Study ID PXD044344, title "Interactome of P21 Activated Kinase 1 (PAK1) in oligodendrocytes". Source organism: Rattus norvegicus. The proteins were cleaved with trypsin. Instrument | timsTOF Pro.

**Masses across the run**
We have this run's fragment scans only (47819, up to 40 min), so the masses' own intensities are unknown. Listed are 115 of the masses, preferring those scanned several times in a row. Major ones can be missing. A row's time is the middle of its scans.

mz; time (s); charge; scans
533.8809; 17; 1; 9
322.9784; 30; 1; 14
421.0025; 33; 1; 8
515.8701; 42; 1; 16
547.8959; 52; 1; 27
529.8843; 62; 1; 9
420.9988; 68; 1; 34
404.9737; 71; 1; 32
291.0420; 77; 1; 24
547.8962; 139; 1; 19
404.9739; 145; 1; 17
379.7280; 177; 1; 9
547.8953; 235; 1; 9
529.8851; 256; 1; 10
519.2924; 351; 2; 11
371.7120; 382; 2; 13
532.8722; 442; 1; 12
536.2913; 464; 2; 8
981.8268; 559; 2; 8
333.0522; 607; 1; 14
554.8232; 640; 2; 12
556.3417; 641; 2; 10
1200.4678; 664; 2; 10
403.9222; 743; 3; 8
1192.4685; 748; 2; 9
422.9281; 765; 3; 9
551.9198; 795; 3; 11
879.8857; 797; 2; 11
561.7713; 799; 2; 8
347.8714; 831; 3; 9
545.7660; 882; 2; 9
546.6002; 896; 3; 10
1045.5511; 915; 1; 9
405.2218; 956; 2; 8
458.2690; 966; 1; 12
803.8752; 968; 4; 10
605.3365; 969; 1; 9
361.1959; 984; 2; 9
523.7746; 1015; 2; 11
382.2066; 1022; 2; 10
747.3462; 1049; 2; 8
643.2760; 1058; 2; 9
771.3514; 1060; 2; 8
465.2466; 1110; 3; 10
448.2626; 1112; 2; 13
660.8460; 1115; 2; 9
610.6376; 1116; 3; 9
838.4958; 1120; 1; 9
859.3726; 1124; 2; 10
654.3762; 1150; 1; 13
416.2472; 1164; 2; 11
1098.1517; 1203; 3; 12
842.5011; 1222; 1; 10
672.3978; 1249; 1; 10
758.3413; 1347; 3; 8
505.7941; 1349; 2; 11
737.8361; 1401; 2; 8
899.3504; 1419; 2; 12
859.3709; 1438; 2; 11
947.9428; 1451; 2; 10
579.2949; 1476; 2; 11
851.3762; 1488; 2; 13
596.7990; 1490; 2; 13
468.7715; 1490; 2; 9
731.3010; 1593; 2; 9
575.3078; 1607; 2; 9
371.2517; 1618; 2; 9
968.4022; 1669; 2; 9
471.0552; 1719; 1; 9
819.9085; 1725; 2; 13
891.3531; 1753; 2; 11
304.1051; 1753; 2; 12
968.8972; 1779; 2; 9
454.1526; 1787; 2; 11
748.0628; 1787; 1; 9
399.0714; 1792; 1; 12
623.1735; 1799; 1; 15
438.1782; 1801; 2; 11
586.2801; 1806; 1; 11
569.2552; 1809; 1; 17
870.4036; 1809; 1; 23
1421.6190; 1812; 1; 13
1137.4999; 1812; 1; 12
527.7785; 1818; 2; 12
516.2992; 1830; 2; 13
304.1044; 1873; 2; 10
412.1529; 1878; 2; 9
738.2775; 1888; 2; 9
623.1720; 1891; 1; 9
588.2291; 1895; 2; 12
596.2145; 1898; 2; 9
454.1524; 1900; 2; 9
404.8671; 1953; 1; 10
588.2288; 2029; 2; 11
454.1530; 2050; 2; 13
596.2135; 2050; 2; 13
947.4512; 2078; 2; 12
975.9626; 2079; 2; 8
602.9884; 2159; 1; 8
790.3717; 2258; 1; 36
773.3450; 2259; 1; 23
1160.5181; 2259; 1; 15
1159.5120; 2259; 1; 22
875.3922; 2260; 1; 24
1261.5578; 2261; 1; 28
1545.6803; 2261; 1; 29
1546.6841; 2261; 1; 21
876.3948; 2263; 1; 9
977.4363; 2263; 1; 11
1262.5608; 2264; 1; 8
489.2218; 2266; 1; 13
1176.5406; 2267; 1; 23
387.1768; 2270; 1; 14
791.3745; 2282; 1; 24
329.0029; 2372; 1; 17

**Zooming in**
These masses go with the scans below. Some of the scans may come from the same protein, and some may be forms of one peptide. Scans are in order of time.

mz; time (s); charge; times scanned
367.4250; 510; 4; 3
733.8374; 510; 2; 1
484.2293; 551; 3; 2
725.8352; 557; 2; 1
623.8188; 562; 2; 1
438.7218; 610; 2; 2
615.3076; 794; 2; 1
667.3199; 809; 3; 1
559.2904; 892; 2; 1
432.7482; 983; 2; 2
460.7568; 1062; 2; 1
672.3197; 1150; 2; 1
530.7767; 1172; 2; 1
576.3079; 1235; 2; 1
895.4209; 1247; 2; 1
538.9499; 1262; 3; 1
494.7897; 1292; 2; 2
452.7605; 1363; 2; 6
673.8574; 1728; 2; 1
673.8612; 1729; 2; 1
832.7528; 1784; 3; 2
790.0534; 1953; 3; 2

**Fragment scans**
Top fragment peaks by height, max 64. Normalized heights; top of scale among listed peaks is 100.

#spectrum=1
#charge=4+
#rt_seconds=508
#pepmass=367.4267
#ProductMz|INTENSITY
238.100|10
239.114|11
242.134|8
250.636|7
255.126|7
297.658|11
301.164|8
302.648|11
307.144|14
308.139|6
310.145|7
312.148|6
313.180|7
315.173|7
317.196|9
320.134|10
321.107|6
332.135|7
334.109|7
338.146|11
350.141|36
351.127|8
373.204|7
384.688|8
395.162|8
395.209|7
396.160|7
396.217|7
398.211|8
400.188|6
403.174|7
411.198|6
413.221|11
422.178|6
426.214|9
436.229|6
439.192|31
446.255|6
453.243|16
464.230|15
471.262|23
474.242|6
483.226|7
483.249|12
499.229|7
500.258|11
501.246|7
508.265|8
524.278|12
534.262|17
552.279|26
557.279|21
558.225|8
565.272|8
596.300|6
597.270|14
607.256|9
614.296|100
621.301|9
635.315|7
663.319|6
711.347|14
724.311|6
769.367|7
Peaks accounted for: {"239.114": "int HT", "250.636": "y4++", "320.134": "b3-H2O", "338.146": "b3", "384.688": "y8++", "395.209": "y3-H2O", "411.198": "a4", "413.221": "y3", "439.192": "b4", "483.226": "y4-NH3", "499.229": "int HTLM(ox)", "500.258": "y4", "524.278": "a5", "534.262": "b5-H2O", "552.279": "b5", "557.279": "y5", "565.272": "y11++", "596.300": "y6-H2O", "597.270": "y6-NH3", "614.296": "y6", "635.315": "b6-CH4SO", "711.347": "y7"}
Sequence: AEHTLM(ox)GPGGSTHR, probability 90%

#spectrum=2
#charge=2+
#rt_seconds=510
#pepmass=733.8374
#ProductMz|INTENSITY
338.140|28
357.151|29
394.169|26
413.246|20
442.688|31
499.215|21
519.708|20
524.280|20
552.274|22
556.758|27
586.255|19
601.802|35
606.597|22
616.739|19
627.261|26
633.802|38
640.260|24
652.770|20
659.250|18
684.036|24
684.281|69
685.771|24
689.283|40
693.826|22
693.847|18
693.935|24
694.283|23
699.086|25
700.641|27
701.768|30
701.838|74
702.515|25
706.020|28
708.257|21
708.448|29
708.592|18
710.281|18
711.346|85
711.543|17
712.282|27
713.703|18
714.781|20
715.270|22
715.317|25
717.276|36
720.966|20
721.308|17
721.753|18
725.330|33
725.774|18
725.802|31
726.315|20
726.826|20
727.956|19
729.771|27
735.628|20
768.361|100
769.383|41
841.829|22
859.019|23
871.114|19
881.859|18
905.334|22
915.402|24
Same neutral mass as scan 1, at another charge and at about the same time. The peaks in common include that scan's b3, b5 and y7.
Peaks accounted for: {"338.140": "b3", "524.280": "a5", "552.274": "b5", "556.758": "y11-NH3++", "601.802": "y12-CH4SO++", "633.802": "y12++", "701.838": "prec-CH4SO++", "711.346": "y7", "725.330": "prec-NH3++", "768.361": "y8", "915.402": "y9"}
Sequence: AEHTLM(ox)GPGGSTHR, probability 90%

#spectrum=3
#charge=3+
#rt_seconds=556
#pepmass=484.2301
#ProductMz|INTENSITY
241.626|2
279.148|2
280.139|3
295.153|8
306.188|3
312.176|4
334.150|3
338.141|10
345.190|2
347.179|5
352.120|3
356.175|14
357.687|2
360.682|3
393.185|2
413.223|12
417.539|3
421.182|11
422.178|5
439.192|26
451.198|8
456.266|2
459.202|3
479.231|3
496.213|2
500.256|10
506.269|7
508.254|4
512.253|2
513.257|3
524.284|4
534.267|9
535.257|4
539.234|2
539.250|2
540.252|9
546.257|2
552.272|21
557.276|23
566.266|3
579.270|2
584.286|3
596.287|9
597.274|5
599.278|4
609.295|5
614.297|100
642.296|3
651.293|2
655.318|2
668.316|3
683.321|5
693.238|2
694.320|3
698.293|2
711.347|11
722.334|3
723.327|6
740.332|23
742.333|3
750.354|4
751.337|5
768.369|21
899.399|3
Relative to scan 2, this peptide measures about 15.99 Da lighter. Recurring here: that scan's b3, b5, y7 and y8. Shifted by that mass: that scan's y9 to 899.399.
Peaks accounted for: {"241.626": "y4-H2O++", "295.153": "y2-NH3", "312.176": "y2", "338.141": "b3", "347.179": "y7-H2O++", "356.175": "y7++", "413.223": "y3", "417.539": "y12+++", "421.182": "b4-H2O", "439.192": "b4", "500.256": "y4", "534.267": "b5-H2O", "540.252": "y5-NH3", "552.272": "b5", "557.276": "y5", "596.287": "y6-H2O", "597.274": "y6-NH3", "614.297": "y6", "655.318": "a6", "683.321": "b6", "694.320": "y7-NH3", "711.347": "y7", "722.334": "b7-H2O", "740.332": "b7", "750.354": "y8-H2O", "751.337": "y8-NH3", "768.369": "y8", "899.399": "y9"}
Sequence: AEHTLMGPGGSTHR, probability 99%

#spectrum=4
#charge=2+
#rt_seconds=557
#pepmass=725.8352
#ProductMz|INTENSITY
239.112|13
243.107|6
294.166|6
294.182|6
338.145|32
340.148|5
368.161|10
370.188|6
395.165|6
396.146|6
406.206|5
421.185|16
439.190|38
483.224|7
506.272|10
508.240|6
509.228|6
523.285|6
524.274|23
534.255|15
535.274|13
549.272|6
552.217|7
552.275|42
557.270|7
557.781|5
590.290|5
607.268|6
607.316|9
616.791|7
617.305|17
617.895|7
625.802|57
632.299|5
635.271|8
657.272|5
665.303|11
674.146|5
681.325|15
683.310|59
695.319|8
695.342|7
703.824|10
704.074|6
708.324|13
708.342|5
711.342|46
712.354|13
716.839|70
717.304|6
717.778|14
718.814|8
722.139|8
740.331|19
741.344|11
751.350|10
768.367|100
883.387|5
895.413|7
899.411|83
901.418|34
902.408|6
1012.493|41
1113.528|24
Same neutral mass as scan 3, at another charge and at about the same time. Recurring here: that scan's b4, b5, b6, b7, y5, y7, y8 and y9.
Peaks accounted for: {"239.112": "int HT", "294.166": "y2-H2O", "338.145": "b3", "421.185": "b4-H2O", "439.190": "b4", "483.224": "y4-NH3", "534.255": "b5-H2O", "552.275": "b5", "557.270": "y5", "616.791": "y12-H2O++", "625.802": "y12++", "665.303": "b6-H2O", "681.325": "y13-H2O++", "683.310": "b6", "711.342": "y7", "716.839": "prec-H2O++", "740.331": "b7", "751.350": "y8-NH3", "768.367": "y8", "899.411": "y9", "1012.493": "y10", "1113.528": "y11"}
Sequence: AEHTLMGPGGSTHR, probability 99%

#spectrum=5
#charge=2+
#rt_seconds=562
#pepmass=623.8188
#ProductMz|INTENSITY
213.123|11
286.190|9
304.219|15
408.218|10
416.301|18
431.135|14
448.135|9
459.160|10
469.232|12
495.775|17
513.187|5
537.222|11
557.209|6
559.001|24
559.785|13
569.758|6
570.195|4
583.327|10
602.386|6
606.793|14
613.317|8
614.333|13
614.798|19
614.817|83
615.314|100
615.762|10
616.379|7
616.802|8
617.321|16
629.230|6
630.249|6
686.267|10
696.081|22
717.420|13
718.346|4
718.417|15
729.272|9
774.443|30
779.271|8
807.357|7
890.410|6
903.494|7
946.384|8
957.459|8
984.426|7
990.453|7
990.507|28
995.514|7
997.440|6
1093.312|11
Peaks accounted for: {"286.190": "y2-NH3", "416.301": "y3", "513.187": "b5-NH3", "559.785": "y10++", "602.386": "y5", "614.817": "prec-H2O++", "615.314": "prec-NH3++", "717.420": "y6", "774.443": "y7", "903.494": "y8", "990.507": "y9"}
Sequence: QQSEGDSVIKR, probability 99%

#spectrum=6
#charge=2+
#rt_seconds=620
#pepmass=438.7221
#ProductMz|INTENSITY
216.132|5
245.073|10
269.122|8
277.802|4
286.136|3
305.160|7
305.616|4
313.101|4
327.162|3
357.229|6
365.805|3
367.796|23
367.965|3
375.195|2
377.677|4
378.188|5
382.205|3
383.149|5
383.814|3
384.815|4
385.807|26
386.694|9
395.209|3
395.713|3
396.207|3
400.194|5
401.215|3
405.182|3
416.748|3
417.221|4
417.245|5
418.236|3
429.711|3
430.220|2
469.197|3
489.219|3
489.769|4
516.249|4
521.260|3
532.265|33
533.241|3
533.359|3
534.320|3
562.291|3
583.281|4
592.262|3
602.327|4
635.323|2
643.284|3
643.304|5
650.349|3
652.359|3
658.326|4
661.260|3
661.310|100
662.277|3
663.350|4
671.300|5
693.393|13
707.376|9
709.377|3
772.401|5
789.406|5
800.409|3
Peaks accounted for: {"216.132": "b2", "327.162": "b3-H2O", "386.694": "y6-NH3++", "395.209": "y6++", "395.713": "y6++ 13C", "429.711": "prec-H2O++", "532.265": "y4", "643.304": "y5-H2O", "661.310": "y5", "789.406": "y6"}
Sequence: SKEEQQK, probability 60%; alternatively other, probability 40%

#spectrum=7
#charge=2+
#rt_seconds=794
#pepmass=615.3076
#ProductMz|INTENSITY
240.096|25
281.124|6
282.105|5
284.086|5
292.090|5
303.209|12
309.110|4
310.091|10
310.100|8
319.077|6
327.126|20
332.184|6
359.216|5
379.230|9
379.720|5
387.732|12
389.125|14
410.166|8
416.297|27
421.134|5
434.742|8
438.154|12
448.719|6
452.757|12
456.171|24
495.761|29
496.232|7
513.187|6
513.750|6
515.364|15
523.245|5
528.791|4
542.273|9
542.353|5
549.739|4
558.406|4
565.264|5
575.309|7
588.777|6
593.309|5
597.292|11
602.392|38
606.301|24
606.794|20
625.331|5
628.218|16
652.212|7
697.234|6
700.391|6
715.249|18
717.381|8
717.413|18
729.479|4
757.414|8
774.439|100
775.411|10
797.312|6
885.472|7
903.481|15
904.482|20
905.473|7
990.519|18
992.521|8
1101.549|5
Against scan 5, the neutral mass is about 17.02 Da lighter. Recurring here: scan 5's y3, y5, y6, y7, y8 and y9.
Peaks accounted for: {"240.096": "b2", "303.209": "y2", "310.100": "b3-NH3", "327.126": "b3", "359.216": "y6++", "387.732": "y7++", "416.297": "y3", "438.154": "b4-H2O", "456.171": "b4", "495.761": "y9++", "513.187": "b5", "515.364": "y4", "602.392": "y5", "606.301": "prec-H2O++", "606.794": "prec-NH3++", "628.218": "b6", "697.234": "b7-H2O", "700.391": "y6-NH3", "715.249": "b7", "717.413": "y6", "757.414": "y7-NH3", "774.439": "y7", "885.472": "y8-H2O", "903.481": "y8", "990.519": "y9", "1101.549": "y10-NH3"}
Sequence: (pyro)-QQSEGDSVIKR, probability 99%

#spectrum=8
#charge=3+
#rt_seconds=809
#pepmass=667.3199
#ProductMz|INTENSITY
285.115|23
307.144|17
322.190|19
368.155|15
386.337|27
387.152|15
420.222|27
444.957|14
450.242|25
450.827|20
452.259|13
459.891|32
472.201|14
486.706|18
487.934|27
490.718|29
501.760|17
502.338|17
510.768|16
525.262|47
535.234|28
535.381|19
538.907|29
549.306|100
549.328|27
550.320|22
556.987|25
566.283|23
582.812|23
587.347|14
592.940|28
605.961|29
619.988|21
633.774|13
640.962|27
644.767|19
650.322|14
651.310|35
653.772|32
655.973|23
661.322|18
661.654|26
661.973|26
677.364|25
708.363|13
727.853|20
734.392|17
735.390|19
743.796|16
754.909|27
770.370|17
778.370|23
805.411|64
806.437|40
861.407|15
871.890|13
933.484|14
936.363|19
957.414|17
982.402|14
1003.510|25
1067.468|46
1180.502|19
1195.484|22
Peaks accounted for: {"307.144": "y2", "322.190": "b3", "420.222": "y3", "450.242": "b4", "490.718": "y8++", "501.760": "b10-H2O++", "510.768": "b10++", "549.306": "b5", "633.774": "y11++", "650.322": "y5", "653.772": "y12-NH3++", "661.322": "prec-H2O+++", "661.654": "prec-NH3+++", "677.364": "b6", "734.392": "b7", "778.370": "y6", "805.411": "b8", "933.484": "b9", "1003.510": "b10-NH3", "1067.468": "y9"}
Sequence: HIAQVQGAQSSDQTEIC(cam)K, probability 99%

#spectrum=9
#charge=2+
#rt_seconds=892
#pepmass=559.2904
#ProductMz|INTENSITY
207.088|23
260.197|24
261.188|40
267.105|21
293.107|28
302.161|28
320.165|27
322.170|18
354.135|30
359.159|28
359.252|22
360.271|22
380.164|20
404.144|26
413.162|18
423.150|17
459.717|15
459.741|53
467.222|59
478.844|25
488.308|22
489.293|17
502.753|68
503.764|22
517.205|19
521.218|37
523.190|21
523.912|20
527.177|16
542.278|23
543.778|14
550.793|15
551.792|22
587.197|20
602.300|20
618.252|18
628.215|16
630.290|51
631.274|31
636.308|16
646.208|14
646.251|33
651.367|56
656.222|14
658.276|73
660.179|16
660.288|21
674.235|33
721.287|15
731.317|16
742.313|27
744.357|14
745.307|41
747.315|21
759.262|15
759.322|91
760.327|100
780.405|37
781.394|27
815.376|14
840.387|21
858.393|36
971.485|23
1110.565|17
Peaks accounted for: {"260.197": "y2", "320.165": "b3-H2O", "380.164": "b6++", "467.222": "b4", "488.308": "y4", "502.753": "y8++", "517.205": "int SHEY", "521.218": "int EYEV", "550.793": "prec-NH3++", "630.290": "b5", "651.367": "y5", "759.322": "b6", "780.405": "y6", "840.387": "b7-H2O", "858.393": "b7", "971.485": "b8"}
Sequence: LSHEYEVIK, probability 99%

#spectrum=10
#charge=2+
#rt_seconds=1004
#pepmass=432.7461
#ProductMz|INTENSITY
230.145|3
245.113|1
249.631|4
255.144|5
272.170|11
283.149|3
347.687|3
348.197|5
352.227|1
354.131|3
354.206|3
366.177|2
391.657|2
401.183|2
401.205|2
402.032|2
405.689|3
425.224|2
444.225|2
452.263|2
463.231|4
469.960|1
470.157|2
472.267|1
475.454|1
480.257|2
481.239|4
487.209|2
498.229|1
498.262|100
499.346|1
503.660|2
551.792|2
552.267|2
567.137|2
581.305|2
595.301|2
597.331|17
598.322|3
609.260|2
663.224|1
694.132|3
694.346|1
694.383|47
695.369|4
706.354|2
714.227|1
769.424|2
Peaks accounted for: {"255.144": "y2-NH3", "272.170": "y2", "480.257": "y4-H2O", "481.239": "y4-NH3", "498.262": "y4", "597.331": "y5", "694.383": "y6"}
Sequence: AVPVPEPR, probability 99%

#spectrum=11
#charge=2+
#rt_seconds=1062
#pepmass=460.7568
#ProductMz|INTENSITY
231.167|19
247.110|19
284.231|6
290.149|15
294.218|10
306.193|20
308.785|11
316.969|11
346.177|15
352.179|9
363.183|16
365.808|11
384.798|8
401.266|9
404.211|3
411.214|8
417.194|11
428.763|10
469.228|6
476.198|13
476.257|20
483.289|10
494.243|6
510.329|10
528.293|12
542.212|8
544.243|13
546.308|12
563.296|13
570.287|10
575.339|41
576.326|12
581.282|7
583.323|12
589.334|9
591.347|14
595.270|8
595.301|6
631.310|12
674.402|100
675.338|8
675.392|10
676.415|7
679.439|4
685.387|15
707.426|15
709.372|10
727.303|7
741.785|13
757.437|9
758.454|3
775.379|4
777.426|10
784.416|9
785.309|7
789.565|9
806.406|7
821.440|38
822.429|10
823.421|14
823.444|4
Peaks accounted for: {"247.110": "b2", "346.177": "b3", "363.183": "y3", "575.339": "y5", "674.402": "y6", "757.437": "y7-CH4SO", "821.440": "y7"}
Sequence: VM(ox)VVLSEK, probability 95%

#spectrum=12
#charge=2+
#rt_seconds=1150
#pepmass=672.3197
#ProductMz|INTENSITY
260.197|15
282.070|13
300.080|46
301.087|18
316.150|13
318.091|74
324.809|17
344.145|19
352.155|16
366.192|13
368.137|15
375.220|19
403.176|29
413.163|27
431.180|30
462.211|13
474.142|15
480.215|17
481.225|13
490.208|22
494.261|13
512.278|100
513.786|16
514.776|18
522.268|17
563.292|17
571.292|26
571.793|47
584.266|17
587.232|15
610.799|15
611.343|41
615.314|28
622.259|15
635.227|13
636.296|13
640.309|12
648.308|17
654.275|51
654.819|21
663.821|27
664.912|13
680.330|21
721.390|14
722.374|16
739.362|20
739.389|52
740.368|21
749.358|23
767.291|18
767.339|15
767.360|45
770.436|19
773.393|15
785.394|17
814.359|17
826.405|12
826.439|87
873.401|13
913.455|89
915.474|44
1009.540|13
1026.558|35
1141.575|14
Peaks accounted for: {"260.197": "y2", "300.080": "b3-H2O", "316.150": "int SDL", "318.091": "b3", "375.220": "y3", "413.163": "b4-H2O", "431.180": "b4", "480.215": "int QVHD", "494.261": "y4-H2O", "512.278": "y4", "513.786": "y9++", "571.292": "y10++", "587.232": "b6-H2O", "611.343": "y5", "663.821": "prec-NH3++", "721.390": "y6-H2O", "722.374": "y6-NH3", "814.359": "b8-H2O", "826.439": "y7", "913.455": "y8", "1009.540": "y9-NH3", "1026.558": "y9", "1141.575": "y10"}
Sequence: DSDLSSQVHDLK, probability 99%

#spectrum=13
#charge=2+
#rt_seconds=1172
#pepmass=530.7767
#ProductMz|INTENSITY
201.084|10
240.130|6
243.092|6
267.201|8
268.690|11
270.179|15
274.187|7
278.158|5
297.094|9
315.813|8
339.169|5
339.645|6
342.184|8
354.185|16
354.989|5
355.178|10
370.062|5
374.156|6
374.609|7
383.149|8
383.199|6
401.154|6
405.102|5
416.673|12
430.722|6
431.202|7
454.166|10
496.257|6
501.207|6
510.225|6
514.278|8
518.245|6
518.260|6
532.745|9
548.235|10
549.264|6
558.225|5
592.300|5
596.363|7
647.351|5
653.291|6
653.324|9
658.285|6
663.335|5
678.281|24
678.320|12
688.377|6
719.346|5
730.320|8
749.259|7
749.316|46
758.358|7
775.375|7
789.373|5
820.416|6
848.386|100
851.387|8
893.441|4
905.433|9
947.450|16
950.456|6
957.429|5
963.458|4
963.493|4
Peaks accounted for: {"270.179": "int VVA", "274.187": "y2", "339.645": "y5++", "405.102": "int C(cam)ED", "518.260": "y4", "678.281": "y5", "749.316": "y6", "848.386": "y7", "947.450": "y8"}
Sequence: LVVAC(cam)EDVR, probability 99%

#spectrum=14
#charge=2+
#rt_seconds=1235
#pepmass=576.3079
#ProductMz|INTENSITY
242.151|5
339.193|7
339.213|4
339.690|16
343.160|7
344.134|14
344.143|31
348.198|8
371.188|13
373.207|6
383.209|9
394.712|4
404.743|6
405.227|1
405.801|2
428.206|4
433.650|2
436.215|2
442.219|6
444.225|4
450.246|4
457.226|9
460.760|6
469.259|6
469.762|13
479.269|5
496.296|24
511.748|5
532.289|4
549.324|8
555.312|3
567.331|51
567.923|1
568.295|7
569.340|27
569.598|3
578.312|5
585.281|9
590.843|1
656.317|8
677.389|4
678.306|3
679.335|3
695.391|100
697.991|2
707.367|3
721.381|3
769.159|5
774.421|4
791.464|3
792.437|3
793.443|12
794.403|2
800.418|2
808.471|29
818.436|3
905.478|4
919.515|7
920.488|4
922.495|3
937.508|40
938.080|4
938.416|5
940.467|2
Peaks accounted for: {"339.690": "y6-NH3++", "344.143": "b3", "348.198": "y6++", "371.188": "int EIQ", "383.209": "y3", "404.743": "y7++", "457.226": "b4", "469.259": "y8++", "479.269": "y4-NH3", "496.296": "y4", "567.331": "y5", "585.281": "b5", "656.317": "b6", "695.391": "y6", "808.471": "y7", "919.515": "y8-H2O", "920.488": "y8-NH3", "937.508": "y8"}
Sequence: DVEIQALHAR, probability 99%

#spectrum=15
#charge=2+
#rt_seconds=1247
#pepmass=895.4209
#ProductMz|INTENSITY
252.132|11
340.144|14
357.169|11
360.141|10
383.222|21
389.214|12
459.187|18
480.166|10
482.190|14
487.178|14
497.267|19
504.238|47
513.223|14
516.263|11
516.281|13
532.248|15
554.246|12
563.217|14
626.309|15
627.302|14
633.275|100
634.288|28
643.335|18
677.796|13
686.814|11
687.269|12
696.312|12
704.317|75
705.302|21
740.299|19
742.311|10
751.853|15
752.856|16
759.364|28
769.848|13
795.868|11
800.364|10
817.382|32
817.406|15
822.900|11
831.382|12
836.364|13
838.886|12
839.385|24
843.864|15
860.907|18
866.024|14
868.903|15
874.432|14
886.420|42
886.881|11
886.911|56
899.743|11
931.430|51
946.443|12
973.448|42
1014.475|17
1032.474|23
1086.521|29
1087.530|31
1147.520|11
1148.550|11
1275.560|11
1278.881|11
Peaks accounted for: {"383.222": "b4-H2O", "389.214": "y3", "487.178": "int EDNQ", "497.267": "b5-H2O", "504.238": "y4", "626.309": "b6-NH3", "633.275": "y5", "643.335": "b6", "686.814": "y12-NH3++", "704.317": "y6", "751.853": "y13++", "800.364": "y7-NH3", "817.406": "y7", "838.886": "y15++", "839.385": "y15++ 13C", "886.420": "prec-H2O++", "886.911": "prec-NH3++", "931.430": "y8", "973.448": "b9", "1014.475": "y9-H2O", "1032.474": "y9", "1086.521": "b10", "1087.530": "b10 13C", "1147.520": "y10", "1275.560": "y11"}
Sequence: LSSLNQDTNLAEDNQK, probability 99%

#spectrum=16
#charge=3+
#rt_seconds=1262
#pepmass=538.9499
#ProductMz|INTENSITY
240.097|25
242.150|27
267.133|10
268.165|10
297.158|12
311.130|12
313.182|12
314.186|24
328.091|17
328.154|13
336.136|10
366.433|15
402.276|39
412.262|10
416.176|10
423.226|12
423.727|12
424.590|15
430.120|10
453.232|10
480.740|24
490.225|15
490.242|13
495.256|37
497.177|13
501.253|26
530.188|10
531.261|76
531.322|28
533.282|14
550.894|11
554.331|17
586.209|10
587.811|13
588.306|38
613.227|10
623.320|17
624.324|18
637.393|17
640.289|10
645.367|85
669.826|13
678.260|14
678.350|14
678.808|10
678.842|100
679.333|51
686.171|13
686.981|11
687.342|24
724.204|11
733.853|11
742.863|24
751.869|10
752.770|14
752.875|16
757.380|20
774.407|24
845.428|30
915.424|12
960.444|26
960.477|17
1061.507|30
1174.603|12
Peaks accounted for: {"242.150": "b2", "314.186": "y5-H2O++", "402.276": "y3", "423.226": "y7++", "423.727": "y7++ 13C", "480.740": "y8++", "501.253": "y13+++", "531.261": "y9++", "531.322": "y4", "533.282": "prec-NH3+++", "554.331": "b5", "587.811": "y10++", "623.320": "y11++", "645.367": "y5", "678.350": "y12-H2O++", "678.842": "y12-NH3++", "687.342": "y12++", "742.863": "y13-NH3++", "757.380": "y6-NH3", "774.407": "y6", "960.477": "y8", "1061.507": "y9", "1174.603": "y10"}
Sequence: LQQALTDAENEVKR, probability 99%

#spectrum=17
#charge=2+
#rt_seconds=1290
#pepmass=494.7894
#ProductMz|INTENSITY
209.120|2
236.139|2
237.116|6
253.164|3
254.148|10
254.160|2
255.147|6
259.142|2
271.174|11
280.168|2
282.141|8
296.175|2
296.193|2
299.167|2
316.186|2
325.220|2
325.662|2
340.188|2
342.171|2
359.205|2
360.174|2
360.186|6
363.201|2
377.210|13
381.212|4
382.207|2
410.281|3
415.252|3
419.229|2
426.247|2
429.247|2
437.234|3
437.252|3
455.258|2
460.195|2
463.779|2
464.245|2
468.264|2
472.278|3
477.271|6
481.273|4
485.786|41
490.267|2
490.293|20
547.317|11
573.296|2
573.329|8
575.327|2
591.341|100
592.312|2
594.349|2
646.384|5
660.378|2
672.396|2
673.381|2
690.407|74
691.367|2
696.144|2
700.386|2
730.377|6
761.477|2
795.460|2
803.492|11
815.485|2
Peaks accounted for: {"271.174": "a2", "282.141": "b2-NH3", "296.175": "y5++", "299.167": "b2", "316.186": "int TIT", "360.186": "y3-NH3", "377.210": "y3", "381.212": "b3-NH3", "415.252": "int VTIT", "472.278": "y4-H2O", "481.273": "b4-H2O", "485.786": "prec-H2O++", "490.293": "y4", "573.329": "y5-H2O", "591.341": "y5", "594.349": "b5-H2O", "672.396": "y6-H2O", "673.381": "y6-NH3", "690.407": "y6", "803.492": "y7"}
Sequence: (cam)-QLVTITTR, probability 85%; alternatively other, probability 15%

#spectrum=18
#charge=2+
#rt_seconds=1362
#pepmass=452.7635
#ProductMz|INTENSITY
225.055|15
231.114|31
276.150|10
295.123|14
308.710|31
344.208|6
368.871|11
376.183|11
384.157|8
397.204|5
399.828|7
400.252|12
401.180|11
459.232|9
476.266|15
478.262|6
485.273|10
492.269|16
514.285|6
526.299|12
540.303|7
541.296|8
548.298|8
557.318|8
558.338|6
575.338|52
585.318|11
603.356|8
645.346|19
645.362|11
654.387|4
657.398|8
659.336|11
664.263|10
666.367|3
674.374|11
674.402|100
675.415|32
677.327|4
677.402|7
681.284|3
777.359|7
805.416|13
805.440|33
Relative to scan 11, the neutral mass is about 15.99 Da lighter. The peaks in common include scan 11's y5 and y6. Moved by the same mass: that scan's y7 to 805.440.
Peaks accounted for: {"231.114": "b2", "276.150": "y2", "476.266": "y4", "557.318": "y5-H2O", "575.338": "y5", "674.402": "y6", "805.440": "y7"}
Sequence: VMVVLSEK, probability 90%

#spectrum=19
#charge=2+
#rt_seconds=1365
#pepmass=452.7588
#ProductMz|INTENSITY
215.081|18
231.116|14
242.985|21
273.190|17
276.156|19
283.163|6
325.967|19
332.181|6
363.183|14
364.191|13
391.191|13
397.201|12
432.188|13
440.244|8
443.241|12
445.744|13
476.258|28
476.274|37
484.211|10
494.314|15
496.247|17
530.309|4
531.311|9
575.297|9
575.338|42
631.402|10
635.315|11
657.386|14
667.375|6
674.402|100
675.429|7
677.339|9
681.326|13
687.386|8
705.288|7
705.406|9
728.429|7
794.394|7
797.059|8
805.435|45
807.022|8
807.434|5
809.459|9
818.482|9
The same precursor as scan 18 and at about the same time. Recurring here: scan 18's b2, y2, y4, y5, y6 and y7.
Peaks accounted for: {"231.116": "b2", "276.156": "y2", "363.183": "y3", "476.274": "y4", "575.338": "y5", "657.386": "y6-NH3", "674.402": "y6", "805.435": "y7"}
Sequence: VMVVLSEK, probability 99%

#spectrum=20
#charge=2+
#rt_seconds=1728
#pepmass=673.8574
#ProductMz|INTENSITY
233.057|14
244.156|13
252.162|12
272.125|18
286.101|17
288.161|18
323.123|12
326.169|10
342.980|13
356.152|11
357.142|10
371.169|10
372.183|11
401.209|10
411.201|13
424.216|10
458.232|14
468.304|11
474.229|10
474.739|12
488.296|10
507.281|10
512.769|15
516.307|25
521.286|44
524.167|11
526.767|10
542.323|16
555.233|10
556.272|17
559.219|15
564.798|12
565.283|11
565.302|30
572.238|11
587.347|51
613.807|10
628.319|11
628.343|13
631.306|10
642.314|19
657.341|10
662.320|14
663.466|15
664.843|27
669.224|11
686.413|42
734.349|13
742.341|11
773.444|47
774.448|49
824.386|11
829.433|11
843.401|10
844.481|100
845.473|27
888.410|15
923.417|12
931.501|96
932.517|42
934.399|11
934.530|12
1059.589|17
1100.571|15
Peaks accounted for: {"516.307": "y4", "521.286": "y10-H2O++", "556.272": "b6-H2O", "564.798": "y11-H2O++", "587.347": "y5", "686.413": "y6", "773.444": "y7", "844.481": "y8", "931.501": "y9"}
Sequence: SLSQSASVAEVLR, probability 99%

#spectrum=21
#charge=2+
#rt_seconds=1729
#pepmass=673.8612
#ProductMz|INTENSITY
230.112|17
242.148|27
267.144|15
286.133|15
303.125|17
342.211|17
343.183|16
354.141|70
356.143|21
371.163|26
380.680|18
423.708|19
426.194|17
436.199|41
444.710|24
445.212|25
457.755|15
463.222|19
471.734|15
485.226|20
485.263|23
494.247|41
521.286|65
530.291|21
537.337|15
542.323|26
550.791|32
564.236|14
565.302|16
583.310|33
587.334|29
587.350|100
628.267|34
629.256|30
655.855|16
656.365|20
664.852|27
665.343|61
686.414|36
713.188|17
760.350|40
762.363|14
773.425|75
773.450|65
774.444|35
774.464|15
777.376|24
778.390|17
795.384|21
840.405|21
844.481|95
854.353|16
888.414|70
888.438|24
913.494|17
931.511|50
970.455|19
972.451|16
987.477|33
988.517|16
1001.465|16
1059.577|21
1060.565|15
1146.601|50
Same precursor as scan 20 and at about the same time. The peaks in common include that scan's y5, y6, y7, y8 and y9.
Peaks accounted for: {"303.125": "int SQS", "457.755": "y9-NH3++", "485.226": "b5-H2O", "521.286": "y10-H2O++", "530.291": "y10++", "565.302": "y11-NH3++", "587.350": "y5", "664.852": "prec-H2O++", "665.343": "prec-NH3++", "686.414": "y6", "773.450": "y7", "844.481": "y8", "913.494": "y9-H2O", "931.511": "y9", "1059.577": "y10", "1146.601": "y11"}
Sequence: SLSQSASVAEVLR, probability 99%

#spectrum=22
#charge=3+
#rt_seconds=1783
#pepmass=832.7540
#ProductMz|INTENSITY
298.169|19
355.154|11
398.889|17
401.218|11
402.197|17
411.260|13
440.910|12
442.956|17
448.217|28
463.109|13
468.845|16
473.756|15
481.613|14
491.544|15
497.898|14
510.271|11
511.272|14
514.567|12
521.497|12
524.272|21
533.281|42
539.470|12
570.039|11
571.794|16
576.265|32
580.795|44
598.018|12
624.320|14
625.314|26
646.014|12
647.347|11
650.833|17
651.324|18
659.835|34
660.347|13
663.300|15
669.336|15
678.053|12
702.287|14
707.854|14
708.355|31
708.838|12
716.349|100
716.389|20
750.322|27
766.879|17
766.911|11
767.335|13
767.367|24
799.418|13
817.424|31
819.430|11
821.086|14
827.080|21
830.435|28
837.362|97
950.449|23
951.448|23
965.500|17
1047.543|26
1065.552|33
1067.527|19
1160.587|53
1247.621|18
Peaks accounted for: {"411.260": "int SPLL", "448.217": "y4", "473.756": "b10-H2O++", "524.272": "b11-H2O++", "533.281": "b11++", "571.794": "y11-H2O++", "576.265": "y5", "580.795": "y11++", "624.320": "y12++", "625.314": "b13++", "659.835": "b14-H2O++", "663.300": "y6", "707.854": "y14-NH3++", "708.355": "b15-H2O++", "708.838": "b15-NH3++", "716.349": "y14++", "716.389": "b8", "750.322": "y7", "766.879": "y15++", "799.418": "b9-H2O", "817.424": "b9", "827.080": "prec-NH3+++", "830.435": "b17++", "837.362": "y8", "950.449": "y9", "951.448": "y9 13C", "1047.543": "b11-H2O", "1065.552": "b11", "1160.587": "y11", "1247.621": "y12"}
Sequence: KGVSASSVTFTPSSPLLSSSQEGSR, probability 90%

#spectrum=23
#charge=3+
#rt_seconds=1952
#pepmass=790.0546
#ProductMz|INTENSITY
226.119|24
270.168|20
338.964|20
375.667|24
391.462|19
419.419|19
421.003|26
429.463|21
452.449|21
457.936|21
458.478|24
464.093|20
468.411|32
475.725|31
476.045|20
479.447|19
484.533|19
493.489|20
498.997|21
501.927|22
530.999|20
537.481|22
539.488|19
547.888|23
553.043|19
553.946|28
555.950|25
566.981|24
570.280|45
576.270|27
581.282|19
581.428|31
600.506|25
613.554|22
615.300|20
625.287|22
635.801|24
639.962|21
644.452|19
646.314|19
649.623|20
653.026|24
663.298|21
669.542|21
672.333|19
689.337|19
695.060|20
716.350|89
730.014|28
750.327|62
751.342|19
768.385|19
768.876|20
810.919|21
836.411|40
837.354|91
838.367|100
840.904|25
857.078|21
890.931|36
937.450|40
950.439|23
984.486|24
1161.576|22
Relative to scan 22, the neutral mass is about 128.10 Da lighter. The peaks in common include scan 22's y5, y6, y7, y8, y9 and y14++. Shifted by that mass: that scan's b9 to 689.337 (b8 here), b11 to 937.450 (b10 here).
Peaks accounted for: {"226.119": "b3-H2O", "375.667": "y7++", "475.725": "y9++", "570.280": "b7-H2O", "576.270": "y5", "615.300": "y12-H2O++", "663.298": "y6", "689.337": "b8", "716.350": "y14++", "750.327": "y7", "836.411": "b9", "837.354": "y8", "890.931": "y17++", "937.450": "b10", "950.439": "y9"}
Sequence: GVSASSVTFTPSSPLLSSSQEGSR, probability 90%

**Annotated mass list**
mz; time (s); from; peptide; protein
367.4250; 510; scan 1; AEHTLM(ox)GPGGSTHR; Git1
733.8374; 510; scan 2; AEHTLM(ox)GPGGSTHR; Git1
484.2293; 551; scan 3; AEHTLMGPGGSTHR; Git1
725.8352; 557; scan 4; AEHTLMGPGGSTHR; Git1
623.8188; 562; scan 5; QQSEGDSVIKR; Similar to thyroid hormone receptor interactor 11 (A6JEJ2)
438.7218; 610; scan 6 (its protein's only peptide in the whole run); SKEEQQK (uncertain); Mrps5, if the peptide is right (rests on one peptide)
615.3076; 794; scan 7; (pyro)-QQSEGDSVIKR; Similar to thyroid hormone receptor interactor 11 (A6JEJ2)
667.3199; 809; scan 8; HIAQVQGAQSSDQTEIC(cam)K; Similar to thyroid hormone receptor interactor 11 (A6JEJ2)
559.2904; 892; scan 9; LSHEYEVIK; Similar to thyroid hormone receptor interactor 11 (A6JEJ2)
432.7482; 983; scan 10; AVPVPEPR; Similar to thyroid hormone receptor interactor 11 (A6JEJ2)
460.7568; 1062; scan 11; VM(ox)VVLSEK; Similar to thyroid hormone receptor interactor 11 (A6JEJ2)
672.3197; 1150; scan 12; DSDLSSQVHDLK; Similar to thyroid hormone receptor interactor 11 (A6JEJ2)
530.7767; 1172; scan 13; LVVAC(cam)EDVR; Similar to thyroid hormone receptor interactor 11 (A6JEJ2)
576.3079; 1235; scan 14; DVEIQALHAR; Similar to thyroid hormone receptor interactor 11 (A6JEJ2)
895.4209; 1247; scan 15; LSSLNQDTNLAEDNQK; Similar to thyroid hormone receptor interactor 11 (A6JEJ2)
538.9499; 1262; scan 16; LQQALTDAENEVKR; Similar to thyroid hormone receptor interactor 11 (A6JEJ2)
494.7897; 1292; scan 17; (cam)-QLVTITTR; Git1
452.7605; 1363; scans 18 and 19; VMVVLSEK; Similar to thyroid hormone receptor interactor 11 (A6JEJ2)
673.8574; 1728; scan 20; SLSQSASVAEVLR; Similar to thyroid hormone receptor interactor 11 (A6JEJ2)
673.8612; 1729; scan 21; SLSQSASVAEVLR; Similar to thyroid hormone receptor interactor 11 (A6JEJ2)
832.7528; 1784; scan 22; KGVSASSVTFTPSSPLLSSSQEGSR; Git1
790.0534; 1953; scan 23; GVSASSVTFTPSSPLLSSSQEGSR; Git1

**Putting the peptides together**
- Scans 1, 2, 3, 4, 17, 22 and 23: 4 peptides of ARF GTPase-activating protein GIT1 (Git1, Q9Z272). These scans cover residues 497-510, 567-591 and 759-766 of its 770 residues.
- Scans 5, 7, 8, 9, 10, 11, 12, 13, 14, 15, 16, 18, 19, 20 and 21: 11 peptides of Similar to thyroid hormone receptor interactor 11 (LOC314393, A6JEJ2). These scans cover residues 164-181, 345-387, 416-424, 430-441, 489-499, 650-658, 844-851, 1030-1039 and 1066-1073 of its 1836 residues.